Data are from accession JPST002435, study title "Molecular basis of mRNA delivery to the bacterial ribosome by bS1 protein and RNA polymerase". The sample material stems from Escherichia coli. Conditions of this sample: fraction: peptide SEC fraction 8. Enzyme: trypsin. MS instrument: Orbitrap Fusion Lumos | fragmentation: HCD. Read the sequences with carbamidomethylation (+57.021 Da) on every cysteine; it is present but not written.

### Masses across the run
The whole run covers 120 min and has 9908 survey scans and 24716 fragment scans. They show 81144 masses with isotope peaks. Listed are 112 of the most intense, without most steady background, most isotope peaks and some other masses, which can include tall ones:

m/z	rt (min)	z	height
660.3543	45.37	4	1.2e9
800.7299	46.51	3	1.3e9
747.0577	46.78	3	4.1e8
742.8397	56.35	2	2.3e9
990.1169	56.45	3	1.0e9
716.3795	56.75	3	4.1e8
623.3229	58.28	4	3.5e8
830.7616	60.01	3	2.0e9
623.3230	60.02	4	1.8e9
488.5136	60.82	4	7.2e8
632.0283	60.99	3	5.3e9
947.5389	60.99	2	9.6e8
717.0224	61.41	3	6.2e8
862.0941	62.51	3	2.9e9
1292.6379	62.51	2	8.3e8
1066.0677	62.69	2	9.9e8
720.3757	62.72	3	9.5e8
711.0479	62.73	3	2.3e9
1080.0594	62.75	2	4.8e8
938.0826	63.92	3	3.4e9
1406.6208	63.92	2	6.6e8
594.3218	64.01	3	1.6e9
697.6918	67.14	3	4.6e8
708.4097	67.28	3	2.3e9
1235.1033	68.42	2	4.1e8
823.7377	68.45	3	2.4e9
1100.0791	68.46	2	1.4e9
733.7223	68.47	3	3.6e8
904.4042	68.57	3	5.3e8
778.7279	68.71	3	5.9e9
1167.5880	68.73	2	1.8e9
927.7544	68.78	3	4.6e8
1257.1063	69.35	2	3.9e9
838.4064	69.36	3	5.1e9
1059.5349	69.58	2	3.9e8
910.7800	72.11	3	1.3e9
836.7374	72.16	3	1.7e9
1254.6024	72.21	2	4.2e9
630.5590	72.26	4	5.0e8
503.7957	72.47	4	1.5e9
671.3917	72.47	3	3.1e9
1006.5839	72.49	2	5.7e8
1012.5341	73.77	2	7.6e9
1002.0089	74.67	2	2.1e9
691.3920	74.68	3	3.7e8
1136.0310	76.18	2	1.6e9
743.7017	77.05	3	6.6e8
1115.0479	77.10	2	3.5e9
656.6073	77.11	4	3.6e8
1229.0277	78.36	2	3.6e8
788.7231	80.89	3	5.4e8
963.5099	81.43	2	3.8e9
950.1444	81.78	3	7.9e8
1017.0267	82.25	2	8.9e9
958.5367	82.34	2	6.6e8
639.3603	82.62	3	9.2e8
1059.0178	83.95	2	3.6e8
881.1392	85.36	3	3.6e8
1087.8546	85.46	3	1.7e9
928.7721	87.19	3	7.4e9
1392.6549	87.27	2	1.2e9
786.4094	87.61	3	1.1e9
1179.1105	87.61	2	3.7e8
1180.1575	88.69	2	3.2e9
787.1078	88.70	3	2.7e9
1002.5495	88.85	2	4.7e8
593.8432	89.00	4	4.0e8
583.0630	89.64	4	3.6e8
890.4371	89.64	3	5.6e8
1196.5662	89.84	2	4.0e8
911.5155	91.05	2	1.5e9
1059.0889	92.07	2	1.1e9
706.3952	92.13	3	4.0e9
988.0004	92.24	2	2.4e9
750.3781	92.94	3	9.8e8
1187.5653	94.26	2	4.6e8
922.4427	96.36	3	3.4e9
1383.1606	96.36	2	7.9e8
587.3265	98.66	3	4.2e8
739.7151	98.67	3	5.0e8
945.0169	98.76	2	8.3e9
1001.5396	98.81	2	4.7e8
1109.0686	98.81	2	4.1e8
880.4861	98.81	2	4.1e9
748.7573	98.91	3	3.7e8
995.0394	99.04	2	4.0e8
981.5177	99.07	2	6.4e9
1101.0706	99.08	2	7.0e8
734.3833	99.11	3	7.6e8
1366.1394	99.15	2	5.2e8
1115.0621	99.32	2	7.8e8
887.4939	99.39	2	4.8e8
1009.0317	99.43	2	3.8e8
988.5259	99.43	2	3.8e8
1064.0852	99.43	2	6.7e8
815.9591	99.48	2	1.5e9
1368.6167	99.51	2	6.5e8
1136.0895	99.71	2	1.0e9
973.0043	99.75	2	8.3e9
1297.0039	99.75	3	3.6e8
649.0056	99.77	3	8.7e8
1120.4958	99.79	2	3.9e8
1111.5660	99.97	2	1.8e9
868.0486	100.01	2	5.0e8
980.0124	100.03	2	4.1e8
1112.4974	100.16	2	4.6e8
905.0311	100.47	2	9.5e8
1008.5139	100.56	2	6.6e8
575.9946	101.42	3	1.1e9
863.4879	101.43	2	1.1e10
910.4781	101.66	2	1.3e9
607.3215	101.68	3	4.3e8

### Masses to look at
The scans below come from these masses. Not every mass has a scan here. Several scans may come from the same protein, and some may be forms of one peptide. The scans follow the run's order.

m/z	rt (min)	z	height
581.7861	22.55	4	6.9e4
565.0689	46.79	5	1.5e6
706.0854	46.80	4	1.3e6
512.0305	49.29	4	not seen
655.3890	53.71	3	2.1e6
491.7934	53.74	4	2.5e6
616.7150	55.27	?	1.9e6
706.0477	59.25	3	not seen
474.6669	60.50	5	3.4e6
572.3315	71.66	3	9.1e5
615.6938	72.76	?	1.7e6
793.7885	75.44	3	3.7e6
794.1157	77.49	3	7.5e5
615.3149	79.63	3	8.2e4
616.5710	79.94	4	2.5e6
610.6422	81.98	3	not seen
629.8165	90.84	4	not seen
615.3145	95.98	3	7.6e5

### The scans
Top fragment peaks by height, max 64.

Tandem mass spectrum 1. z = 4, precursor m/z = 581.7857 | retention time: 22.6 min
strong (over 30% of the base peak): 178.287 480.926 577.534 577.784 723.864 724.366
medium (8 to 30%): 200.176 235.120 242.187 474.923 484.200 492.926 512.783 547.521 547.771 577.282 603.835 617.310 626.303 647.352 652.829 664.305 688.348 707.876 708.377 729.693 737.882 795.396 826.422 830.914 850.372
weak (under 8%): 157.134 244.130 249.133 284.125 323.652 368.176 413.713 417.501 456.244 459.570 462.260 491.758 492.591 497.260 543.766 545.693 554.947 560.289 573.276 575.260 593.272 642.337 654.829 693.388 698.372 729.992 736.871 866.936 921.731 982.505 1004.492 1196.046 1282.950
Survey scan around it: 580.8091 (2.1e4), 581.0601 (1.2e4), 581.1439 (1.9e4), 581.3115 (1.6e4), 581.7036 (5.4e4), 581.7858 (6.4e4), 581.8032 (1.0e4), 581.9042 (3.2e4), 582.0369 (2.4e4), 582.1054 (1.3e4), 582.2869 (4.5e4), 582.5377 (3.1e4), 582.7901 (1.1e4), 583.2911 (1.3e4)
Ranking:
1. HPADATAADVAANHGVSLEGHAGR (confidence 99%)
Marked peaks: 497.260 is y5; 249.133 is y5++; 626.303 is y6; 826.422 is y8; 413.713 is y8++; 982.505 is y10; 491.758 is y10++; 560.289 is y11++; 617.310 is y12++; 652.829 is y13++; 688.348 is y14++; 737.882 is y15++; 795.396 is y16++; 830.914 is y17++; 729.693 is y23+++; 547.521 is y23++++; 235.120 is b2; 593.272 is b6; 664.305 is b7; 368.176 is b8++; 850.372 is b9; 575.260 is b6-H2O; 323.652 is b7-H2O++; 577.282 is precursor-H2O++++; 577.534 is precursor-NH3++++; 244.130 is int ATA; 284.125 is int PAD; 547.771 is y23++++ M+1; 577.784 is precursor-NH3++++ M+1

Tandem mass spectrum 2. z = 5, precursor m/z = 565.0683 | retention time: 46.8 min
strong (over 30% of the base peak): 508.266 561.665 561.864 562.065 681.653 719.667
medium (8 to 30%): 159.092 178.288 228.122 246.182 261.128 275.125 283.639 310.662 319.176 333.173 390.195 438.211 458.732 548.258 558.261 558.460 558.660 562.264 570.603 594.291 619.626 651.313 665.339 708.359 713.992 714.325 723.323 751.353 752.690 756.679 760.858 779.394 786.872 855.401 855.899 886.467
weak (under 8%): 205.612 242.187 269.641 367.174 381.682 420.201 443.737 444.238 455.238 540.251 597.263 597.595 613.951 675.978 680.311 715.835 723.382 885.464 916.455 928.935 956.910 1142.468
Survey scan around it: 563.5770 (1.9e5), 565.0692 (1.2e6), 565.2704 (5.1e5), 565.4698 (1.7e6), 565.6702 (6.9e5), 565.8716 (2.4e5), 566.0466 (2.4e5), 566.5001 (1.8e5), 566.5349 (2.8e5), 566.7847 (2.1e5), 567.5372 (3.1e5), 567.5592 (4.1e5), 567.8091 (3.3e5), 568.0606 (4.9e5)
Ranking:
1. AGHTAQVNWFHAAENGDVHAFADEVK (confidence 99%)
Marked peaks: 246.182 is y2; 708.359 is y6; 916.455 is y8; 458.732 is y8++; 508.266 is y9++; 594.291 is y11++; 651.313 is y12++; 715.835 is y13++; 751.353 is y14++; 786.872 is y15++; 855.401 is y16++; 570.603 is y16+++; 928.935 is y17++; 619.626 is y17+++; 719.667 is y19+++; 752.690 is y20+++; 367.174 is b4; 438.211 is b5; 283.639 is b6++; 665.339 is b7; 333.173 is b7++; 390.195 is b8++; 760.858 is b14++; 681.653 is b19+++; 420.201 is b5-H2O; 548.258 is b6-H2O; 275.125 is b6-NH3++; 381.682 is b8-NH3++; 561.665 is precursor-NH3^5; 159.092 is Imm-W; 561.864 is precursor-NH3^5 M+1; 562.065 is precursor-NH3^5 M+2; 562.264 is precursor-NH3^5 M+3; 855.899 is y16++ M+1

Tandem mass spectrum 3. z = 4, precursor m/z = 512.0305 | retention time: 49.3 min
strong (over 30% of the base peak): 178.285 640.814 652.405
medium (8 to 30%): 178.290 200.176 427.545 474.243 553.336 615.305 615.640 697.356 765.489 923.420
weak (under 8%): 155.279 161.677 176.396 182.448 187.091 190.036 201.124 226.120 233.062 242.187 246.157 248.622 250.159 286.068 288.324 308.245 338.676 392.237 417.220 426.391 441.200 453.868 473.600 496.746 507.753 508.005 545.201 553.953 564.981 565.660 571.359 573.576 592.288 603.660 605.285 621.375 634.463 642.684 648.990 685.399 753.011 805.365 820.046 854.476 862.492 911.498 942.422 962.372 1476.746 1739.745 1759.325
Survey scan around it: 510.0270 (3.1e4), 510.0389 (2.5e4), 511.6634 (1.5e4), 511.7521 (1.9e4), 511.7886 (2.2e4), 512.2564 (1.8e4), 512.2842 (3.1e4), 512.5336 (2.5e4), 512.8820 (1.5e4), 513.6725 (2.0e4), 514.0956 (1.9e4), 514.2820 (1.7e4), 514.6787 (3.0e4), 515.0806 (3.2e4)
Ranking:
1. KPLDVVLPQLHEAMGGQGR (confidence 99%)
Marked peaks: 417.220 is y4; 474.243 is y5; 605.285 is y6; 805.365 is y8; 942.422 is y9; 592.288 is y11++; 640.814 is y12++; 427.545 is y12+++; 697.356 is y13++; 553.336 is b5; 652.405 is b6; 765.489 is b7; 685.399 is b12++; 226.120 is int PQ

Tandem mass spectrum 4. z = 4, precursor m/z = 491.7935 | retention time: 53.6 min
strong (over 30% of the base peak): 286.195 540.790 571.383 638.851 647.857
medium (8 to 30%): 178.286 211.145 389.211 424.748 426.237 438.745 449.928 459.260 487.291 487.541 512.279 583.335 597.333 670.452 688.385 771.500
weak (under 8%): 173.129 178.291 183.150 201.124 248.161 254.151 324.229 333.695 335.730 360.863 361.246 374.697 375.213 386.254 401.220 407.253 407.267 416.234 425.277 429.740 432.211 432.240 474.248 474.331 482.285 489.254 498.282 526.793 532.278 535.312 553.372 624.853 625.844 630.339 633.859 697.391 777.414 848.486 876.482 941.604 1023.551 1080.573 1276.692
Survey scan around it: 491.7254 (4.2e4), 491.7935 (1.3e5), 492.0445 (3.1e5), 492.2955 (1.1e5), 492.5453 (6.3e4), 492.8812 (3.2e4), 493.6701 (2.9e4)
Ranking:
1. RLHQNQVFGLTVPLITK (confidence 99%)
Marked peaks: 248.161 is y2; 361.246 is y3; 474.331 is y4; 571.383 is y5; 286.195 is y5++; 670.452 is y6; 335.730 is y6++; 771.500 is y7; 386.254 is y7++; 941.604 is y9; 407.253 is b3; 535.312 is b4; 777.414 is b6; 389.211 is b6++; 876.482 is b7; 438.745 is b7++; 1023.551 is b8; 512.279 is b8++; 1080.573 is b9; 540.790 is b9++; 360.863 is b9+++; 597.333 is b10++; 647.857 is b11++; 432.240 is b11+++; 697.391 is b12++; 553.372 is y5-H2O; 429.740 is b7-H2O++; 532.278 is b9-NH3++; 1276.692 is b11-H2O; 638.851 is b11-H2O++; 688.385 is b12-H2O++; 848.486 is a7; 487.291 is precursor-H2O++++; 487.541 is precursor-NH3++++; 173.129 is int TV-CO; 183.150 is int PL-CO; 201.124 is int TV; 211.145 is int PL; 324.229 is int PLI; 425.277 is int PLIT

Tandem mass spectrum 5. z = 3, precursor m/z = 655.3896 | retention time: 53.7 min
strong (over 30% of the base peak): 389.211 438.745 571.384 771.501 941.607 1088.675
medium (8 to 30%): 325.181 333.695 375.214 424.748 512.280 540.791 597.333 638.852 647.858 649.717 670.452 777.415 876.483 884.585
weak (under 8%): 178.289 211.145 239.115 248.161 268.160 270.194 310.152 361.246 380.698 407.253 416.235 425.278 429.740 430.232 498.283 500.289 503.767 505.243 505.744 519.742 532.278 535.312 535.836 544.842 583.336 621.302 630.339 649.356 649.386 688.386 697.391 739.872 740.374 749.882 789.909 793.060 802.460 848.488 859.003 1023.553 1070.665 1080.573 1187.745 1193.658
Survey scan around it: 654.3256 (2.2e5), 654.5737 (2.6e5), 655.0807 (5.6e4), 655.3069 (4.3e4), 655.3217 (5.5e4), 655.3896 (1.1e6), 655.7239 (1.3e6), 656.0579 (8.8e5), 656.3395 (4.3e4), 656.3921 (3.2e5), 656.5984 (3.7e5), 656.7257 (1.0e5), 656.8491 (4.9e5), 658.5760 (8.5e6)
Same neutral mass as scan 4, in a different charge state and at about the same time. Shared peaks include scan 4's b11++, b12++, y2, y3, y5, y6, y7 and y9.
Ranking:
1. RLHQNQVFGLTVPLITK (confidence 99%)
Marked peaks: 248.161 is y2; 361.246 is y3; 571.384 is y5; 670.452 is y6; 771.501 is y7; 884.585 is y8; 941.607 is y9; 1088.675 is y10; 544.842 is y10++; 1187.745 is y11; 270.194 is b2; 407.253 is b3; 535.312 is b4; 268.160 is b4++; 649.356 is b5; 325.181 is b5++; 777.415 is b6; 389.211 is b6++; 876.483 is b7; 438.745 is b7++; 1023.553 is b8; 512.280 is b8++; 1080.573 is b9; 540.791 is b9++; 1193.658 is b10; 597.333 is b10++; 647.858 is b11++; 697.391 is b12++; 802.460 is b14++; 859.003 is b15++; 1070.665 is y10-H2O; 535.836 is y10-H2O++; 380.698 is b6-NH3++; 429.740 is b7-H2O++; 430.232 is b7-NH3++; 503.767 is b8-NH3++; 532.278 is b9-NH3++; 638.852 is b11-H2O++; 688.386 is b12-H2O++; 848.488 is a7; 649.386 is precursor-H2O+++; 649.717 is precursor-NH3+++; 211.145 is int PL; 425.278 is int PLIT

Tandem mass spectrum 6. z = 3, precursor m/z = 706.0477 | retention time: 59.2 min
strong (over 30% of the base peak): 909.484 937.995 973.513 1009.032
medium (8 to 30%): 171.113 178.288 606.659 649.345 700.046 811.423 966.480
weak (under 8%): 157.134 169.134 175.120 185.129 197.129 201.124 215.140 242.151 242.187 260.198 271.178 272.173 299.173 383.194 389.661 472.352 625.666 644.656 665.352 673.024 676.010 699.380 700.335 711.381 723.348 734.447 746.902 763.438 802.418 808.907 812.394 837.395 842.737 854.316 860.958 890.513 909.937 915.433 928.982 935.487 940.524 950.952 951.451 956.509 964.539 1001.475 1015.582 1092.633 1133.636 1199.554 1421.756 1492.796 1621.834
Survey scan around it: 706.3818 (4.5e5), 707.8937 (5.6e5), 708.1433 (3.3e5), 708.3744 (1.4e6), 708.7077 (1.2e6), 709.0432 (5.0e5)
Ranking:
1. VAAGRNHFAEPAAREPVAPR (confidence 65%)
Marked peaks: 175.120 is y1; 272.173 is y2; 909.484 is y16++; 937.995 is y17++; 625.666 is y17+++; 973.513 is y18++; 649.345 is y18+++; 1009.032 is y19++; 673.024 is y19+++; 171.113 is b2; 242.151 is b3; 299.173 is b4; 928.982 is y17-H2O++; 271.178 is a4; 700.046 is precursor-H2O+++; 169.134 is int PV-CO; 197.129 is int PV

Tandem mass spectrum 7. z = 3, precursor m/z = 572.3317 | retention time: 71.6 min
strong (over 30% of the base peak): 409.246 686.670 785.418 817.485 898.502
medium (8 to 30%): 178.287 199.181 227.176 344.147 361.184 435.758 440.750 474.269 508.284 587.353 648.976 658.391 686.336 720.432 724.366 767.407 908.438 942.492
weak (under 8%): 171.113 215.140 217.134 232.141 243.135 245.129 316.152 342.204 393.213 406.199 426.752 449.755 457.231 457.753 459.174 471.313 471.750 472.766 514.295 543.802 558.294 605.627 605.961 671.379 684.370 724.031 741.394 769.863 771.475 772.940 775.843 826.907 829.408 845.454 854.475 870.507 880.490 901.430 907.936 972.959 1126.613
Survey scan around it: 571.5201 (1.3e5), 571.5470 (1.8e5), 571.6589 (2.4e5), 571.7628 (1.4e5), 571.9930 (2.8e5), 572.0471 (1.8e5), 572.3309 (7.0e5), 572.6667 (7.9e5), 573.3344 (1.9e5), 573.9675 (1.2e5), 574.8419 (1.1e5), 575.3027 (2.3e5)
Ranking:
1. AVLREDTIPFLEALK (confidence 90%)
Marked peaks: 720.432 is y6; 817.485 is y7; 409.246 is y7++; 772.940 is y13++; 171.113 is b2; 684.370 is b6; 785.418 is b7; 393.213 is b7++; 898.502 is b8; 449.755 is b8++; 767.407 is b7-H2O; 880.490 is b8-H2O; 440.750 is b8-H2O++; 870.507 is a8; 215.140 is int TI; 217.134 is int PF-CO; 243.135 is int LE; 245.129 is int PF; 558.294 is int PFLEA; 671.379 is int PFLEAL

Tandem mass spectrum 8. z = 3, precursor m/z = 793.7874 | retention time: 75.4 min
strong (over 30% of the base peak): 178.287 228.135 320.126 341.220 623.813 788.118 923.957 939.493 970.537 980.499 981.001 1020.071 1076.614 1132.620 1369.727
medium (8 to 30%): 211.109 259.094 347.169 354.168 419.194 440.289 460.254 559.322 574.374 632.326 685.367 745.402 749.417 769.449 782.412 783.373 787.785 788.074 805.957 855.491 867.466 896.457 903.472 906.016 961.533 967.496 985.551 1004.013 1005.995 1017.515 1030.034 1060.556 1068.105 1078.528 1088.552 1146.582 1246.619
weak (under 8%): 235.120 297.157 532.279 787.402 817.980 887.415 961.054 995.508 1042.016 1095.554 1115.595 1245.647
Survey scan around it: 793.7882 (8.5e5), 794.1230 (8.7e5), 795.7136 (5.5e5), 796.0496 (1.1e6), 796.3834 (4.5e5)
Ranking:
1. VQLVETVIKPALANGTWVIGDR (confidence 99%)
Marked peaks: 347.169 is y3; 460.254 is y4; 559.322 is y5; 745.402 is y6; 903.472 is y8; 1017.515 is y9; 1088.552 is y10; 1369.727 is y13; 685.367 is y13++; 749.417 is y14++; 805.957 is y15++; 855.491 is y16++; 906.016 is y17++; 970.537 is y18++; 1020.071 is y19++; 1076.614 is y20++; 228.135 is b2; 341.220 is b3; 440.289 is b4; 769.449 is b7; 817.980 is b16++; 961.533 is y18-H2O++; 1068.105 is y20-NH3++; 211.109 is b2-NH3; 787.785 is precursor-H2O+++; 788.118 is precursor-NH3+++

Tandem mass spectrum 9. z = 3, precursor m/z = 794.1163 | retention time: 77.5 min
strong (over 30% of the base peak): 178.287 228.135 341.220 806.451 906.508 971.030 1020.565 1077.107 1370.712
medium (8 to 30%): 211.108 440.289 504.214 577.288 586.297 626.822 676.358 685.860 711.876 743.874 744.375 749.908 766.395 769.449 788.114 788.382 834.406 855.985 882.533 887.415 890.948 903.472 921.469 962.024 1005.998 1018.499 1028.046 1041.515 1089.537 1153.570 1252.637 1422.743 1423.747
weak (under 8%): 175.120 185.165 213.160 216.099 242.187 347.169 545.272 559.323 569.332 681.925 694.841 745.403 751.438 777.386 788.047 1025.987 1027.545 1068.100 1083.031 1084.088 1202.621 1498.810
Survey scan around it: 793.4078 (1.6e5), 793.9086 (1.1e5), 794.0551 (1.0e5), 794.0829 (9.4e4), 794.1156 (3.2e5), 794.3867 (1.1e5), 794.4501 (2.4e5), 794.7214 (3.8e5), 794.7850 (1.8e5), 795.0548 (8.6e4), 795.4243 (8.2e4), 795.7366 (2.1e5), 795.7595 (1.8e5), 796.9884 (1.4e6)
Against scan 8, this peptide measures about 0.99 Da heavier. Shared peaks include scan 8's b2, b3, b4, b7, y3, y5, y6 and y8. Shifted by that mass, divided by the ion's charge: scan 8's y9 to 1018.499, y10 to 1089.537, y13 to 1370.712, y13++ to 685.860, y14++ to 749.908.
Ranking:
1. VQLVETVIKPALAN[Deamidated]GTWVIGDR (confidence 99%)
Marked peaks: 175.120 is y1; 347.169 is y3; 559.323 is y5; 745.403 is y6; 903.472 is y8; 1018.499 is y9; 1089.537 is y10; 545.272 is y10++; 1202.621 is y11; 1370.712 is y13; 685.860 is y13++; 1498.810 is y14; 749.908 is y14++; 806.451 is y15++; 855.985 is y16++; 906.508 is y17++; 971.030 is y18++; 1020.565 is y19++; 1077.107 is y20++; 228.135 is b2; 341.220 is b3; 440.289 is b4; 569.332 is b5; 769.449 is b7; 882.533 is b8; 681.925 is b13++; 962.024 is y18-H2O++; 1068.100 is y20-H2O++; 211.108 is b2-NH3; 751.438 is b7-H2O; 788.114 is precursor-H2O+++; 185.165 is int LV-CO; 213.160 is int LV; 242.187 is int IK

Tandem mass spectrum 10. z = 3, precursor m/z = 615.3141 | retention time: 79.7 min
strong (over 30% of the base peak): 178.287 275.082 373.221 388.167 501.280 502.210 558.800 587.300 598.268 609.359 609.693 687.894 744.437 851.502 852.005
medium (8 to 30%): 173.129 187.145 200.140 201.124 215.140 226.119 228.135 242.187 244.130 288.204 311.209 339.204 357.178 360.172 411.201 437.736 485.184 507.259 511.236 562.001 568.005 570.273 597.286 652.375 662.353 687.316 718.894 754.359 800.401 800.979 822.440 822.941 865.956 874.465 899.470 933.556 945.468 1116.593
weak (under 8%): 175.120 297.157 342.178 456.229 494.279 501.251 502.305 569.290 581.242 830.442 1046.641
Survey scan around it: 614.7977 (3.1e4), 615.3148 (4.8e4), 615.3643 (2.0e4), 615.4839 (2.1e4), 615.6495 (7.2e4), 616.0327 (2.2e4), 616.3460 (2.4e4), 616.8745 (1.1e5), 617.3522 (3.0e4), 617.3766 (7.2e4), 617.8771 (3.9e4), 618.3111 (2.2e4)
Ranking:
1. GADLMQALVDSELQPSR[Methyl] (confidence 35%)
Marked peaks: 373.221 is y3; 501.280 is y4; 830.442 is y7; 945.468 is y8; 357.178 is b4; 687.316 is b7; 800.401 is b8; 899.470 is b9; 598.268 is b6-H2O

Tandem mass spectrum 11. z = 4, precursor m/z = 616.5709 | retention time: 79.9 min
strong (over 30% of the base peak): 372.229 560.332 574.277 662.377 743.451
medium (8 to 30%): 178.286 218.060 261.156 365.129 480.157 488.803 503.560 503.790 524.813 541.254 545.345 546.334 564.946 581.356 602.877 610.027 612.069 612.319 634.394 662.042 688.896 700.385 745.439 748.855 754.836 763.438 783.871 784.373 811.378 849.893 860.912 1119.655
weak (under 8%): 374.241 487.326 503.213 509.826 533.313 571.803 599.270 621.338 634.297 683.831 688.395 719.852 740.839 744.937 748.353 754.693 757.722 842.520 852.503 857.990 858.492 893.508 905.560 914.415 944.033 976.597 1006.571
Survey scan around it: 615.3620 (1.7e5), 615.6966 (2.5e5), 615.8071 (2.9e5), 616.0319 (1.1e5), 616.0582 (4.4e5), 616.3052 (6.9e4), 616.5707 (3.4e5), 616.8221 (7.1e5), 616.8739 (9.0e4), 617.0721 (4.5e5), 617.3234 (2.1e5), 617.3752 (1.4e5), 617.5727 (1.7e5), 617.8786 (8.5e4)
Ranking:
1. CGFDPTADSLHLGHLVPLLCLK (confidence 90%)
Marked peaks: 533.313 is y4; 743.451 is y6; 372.229 is y6++; 842.520 is y7; 857.990 is y15++; 893.508 is y16++; 944.033 is y17++; 662.042 is y18+++; 700.385 is y19+++; 218.060 is b2; 365.129 is b3; 480.157 is b4; 754.836 is b14++; 503.560 is b14+++; 811.378 is b15++; 541.254 is b15+++; 860.912 is b16++; 574.277 is b16+++; 612.069 is precursor-H2O++++; 612.319 is precursor-NH3++++; 662.377 is y18+++ M+1; 858.492 is y15++ M+1

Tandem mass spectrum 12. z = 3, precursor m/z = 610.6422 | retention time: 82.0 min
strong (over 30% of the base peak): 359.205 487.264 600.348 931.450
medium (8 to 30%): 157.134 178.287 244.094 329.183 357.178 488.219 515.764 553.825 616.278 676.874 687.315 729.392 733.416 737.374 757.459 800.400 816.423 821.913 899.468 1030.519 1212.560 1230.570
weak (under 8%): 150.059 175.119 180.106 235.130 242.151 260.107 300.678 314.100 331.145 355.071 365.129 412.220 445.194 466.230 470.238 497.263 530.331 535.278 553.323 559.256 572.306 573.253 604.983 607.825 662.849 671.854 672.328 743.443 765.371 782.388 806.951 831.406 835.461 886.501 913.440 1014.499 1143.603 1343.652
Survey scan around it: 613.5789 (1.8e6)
Ranking:
1. GADLMQALVDSELQPSR (confidence 99%)
Marked peaks: 175.119 is y1; 359.205 is y3; 180.106 is y3++; 487.264 is y4; 600.348 is y5; 300.678 is y5++; 729.392 is y6; 816.423 is y7; 931.450 is y8; 466.230 is y8++; 1030.519 is y9; 515.764 is y9++; 1143.603 is y10; 572.306 is y10++; 607.825 is y11++; 671.854 is y12++; 737.374 is y13++; 244.094 is b3; 357.178 is b4; 488.219 is b5; 616.278 is b6; 687.315 is b7; 800.400 is b8; 899.468 is b9; 1014.499 is b10; 1230.570 is b12; 1343.652 is b13; 470.238 is y4-NH3; 235.130 is y4-H2O++; 913.440 is y8-H2O; 662.849 is y12-H2O++; 782.388 is b8-H2O; 1212.560 is b12-H2O; 329.183 is a4; 242.151 is int LQ; 260.107 is int MQ; 331.145 is int MQA; 445.194 is int DSEL

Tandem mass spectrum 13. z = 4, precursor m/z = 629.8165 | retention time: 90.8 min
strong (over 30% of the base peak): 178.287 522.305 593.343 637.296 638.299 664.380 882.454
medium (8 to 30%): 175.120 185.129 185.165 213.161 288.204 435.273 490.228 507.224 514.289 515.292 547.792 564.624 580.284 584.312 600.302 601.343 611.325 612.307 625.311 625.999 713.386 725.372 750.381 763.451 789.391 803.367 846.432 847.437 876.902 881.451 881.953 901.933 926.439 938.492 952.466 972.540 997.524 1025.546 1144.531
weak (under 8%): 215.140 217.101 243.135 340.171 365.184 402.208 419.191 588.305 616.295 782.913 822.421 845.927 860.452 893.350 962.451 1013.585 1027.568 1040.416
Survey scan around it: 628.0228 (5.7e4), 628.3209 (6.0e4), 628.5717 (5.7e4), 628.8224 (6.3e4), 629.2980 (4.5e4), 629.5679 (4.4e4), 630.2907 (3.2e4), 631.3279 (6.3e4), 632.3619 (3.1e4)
Ranking: unassigned

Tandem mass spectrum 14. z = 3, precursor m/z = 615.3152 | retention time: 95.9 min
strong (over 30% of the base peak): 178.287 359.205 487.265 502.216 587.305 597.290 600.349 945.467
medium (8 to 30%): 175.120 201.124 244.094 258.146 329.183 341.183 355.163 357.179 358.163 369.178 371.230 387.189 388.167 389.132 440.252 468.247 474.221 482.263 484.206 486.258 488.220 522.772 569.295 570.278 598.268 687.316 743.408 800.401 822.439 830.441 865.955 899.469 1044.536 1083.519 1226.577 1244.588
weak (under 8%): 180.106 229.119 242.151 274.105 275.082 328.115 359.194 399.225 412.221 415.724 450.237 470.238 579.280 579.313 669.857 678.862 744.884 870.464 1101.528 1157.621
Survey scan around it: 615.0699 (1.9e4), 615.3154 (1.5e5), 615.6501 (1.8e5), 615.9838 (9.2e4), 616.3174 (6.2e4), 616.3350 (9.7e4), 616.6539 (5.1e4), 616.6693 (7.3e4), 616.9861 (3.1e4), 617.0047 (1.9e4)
Relative to scan 12, the neutral mass is about 14.02 Da heavier. The peaks in common include scan 12's b7, b8, b9, y1, y3, y3++, y4 and y5. Shifted by that mass: that scan's b12 to 1244.588, y6 to 743.408, y7 to 830.441, y8 to 945.467, y9 to 1044.536.
Ranking:
1. GADLMQALVDSE[Methyl]LQPSR (confidence 90%)
Marked peaks: 175.120 is y1; 359.205 is y3; 180.106 is y3++; 487.265 is y4; 600.349 is y5; 743.408 is y6; 830.441 is y7; 415.724 is y7++; 945.467 is y8; 1044.536 is y9; 522.772 is y9++; 1157.621 is y10; 579.313 is y10++; 678.862 is y12++; 244.094 is b3; 357.179 is b4; 488.220 is b5; 687.316 is b7; 800.401 is b8; 899.469 is b9; 1101.528 is b11; 1244.588 is b12; 470.238 is y4-NH3; 669.857 is y12-H2O++; 598.268 is b6-H2O; 1083.519 is b11-H2O; 1226.577 is b12-H2O; 329.183 is a4; 201.124 is int DL-CO; 229.119 is int DL; 242.151 is int LQ; 399.225 is int ALVD; 482.263 is int E[Methyl]LQP

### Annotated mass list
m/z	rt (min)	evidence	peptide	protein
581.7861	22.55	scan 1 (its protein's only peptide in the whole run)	HPADATAADVAANHGVSLEGHAGR	etp (rests on one peptide)
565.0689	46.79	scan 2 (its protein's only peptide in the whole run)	AGHTAQVNWFHAAENGDVHAFADEVK	hmp (rests on one peptide)
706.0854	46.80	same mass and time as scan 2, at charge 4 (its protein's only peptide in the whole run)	AGHTAQVNWFHAAENGDVHAFADEVK	hmp (rests on one peptide)
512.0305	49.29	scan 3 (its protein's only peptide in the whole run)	KPLDVVLPQLHEAMGGQGR	fsaA (rests on one peptide)
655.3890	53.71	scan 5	RLHQNQVFGLTVPLITK	tyrS
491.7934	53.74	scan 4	RLHQNQVFGLTVPLITK	tyrS
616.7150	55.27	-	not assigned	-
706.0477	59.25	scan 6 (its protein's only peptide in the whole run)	VAAGRNHFAEPAAREPVAPR (uncertain)	mutL, if the peptide is right (rests on one peptide)
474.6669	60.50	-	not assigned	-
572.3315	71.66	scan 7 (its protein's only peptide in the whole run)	AVLREDTIPFLEALK	yrfG (rests on one peptide)
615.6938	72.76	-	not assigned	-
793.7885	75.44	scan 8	VQLVETVIKPALANGTWVIGDR	tmk
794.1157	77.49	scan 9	VQLVETVIKPALAN[Deamidated]GTWVIGDR	tmk
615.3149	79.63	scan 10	GADLMQALVDSELQPSR[Methyl] (only a guess)	tyrS, if the peptide is right
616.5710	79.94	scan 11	CGFDPTADSLHLGHLVPLLCLK	tyrS
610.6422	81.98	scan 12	GADLMQALVDSELQPSR	tyrS
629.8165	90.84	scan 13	not assigned	-
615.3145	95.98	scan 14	GADLMQALVDSE[Methyl]LQPSR	tyrS

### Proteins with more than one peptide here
- Scans 4, 5, 11, 12 and 14: 3 peptides of Tyrosine--tRNA ligase (tyrS, P0AGK0). These scans cover residues 38-59, 214-230 and 356-372 of its 424 residues. Scan 10 may belong here too.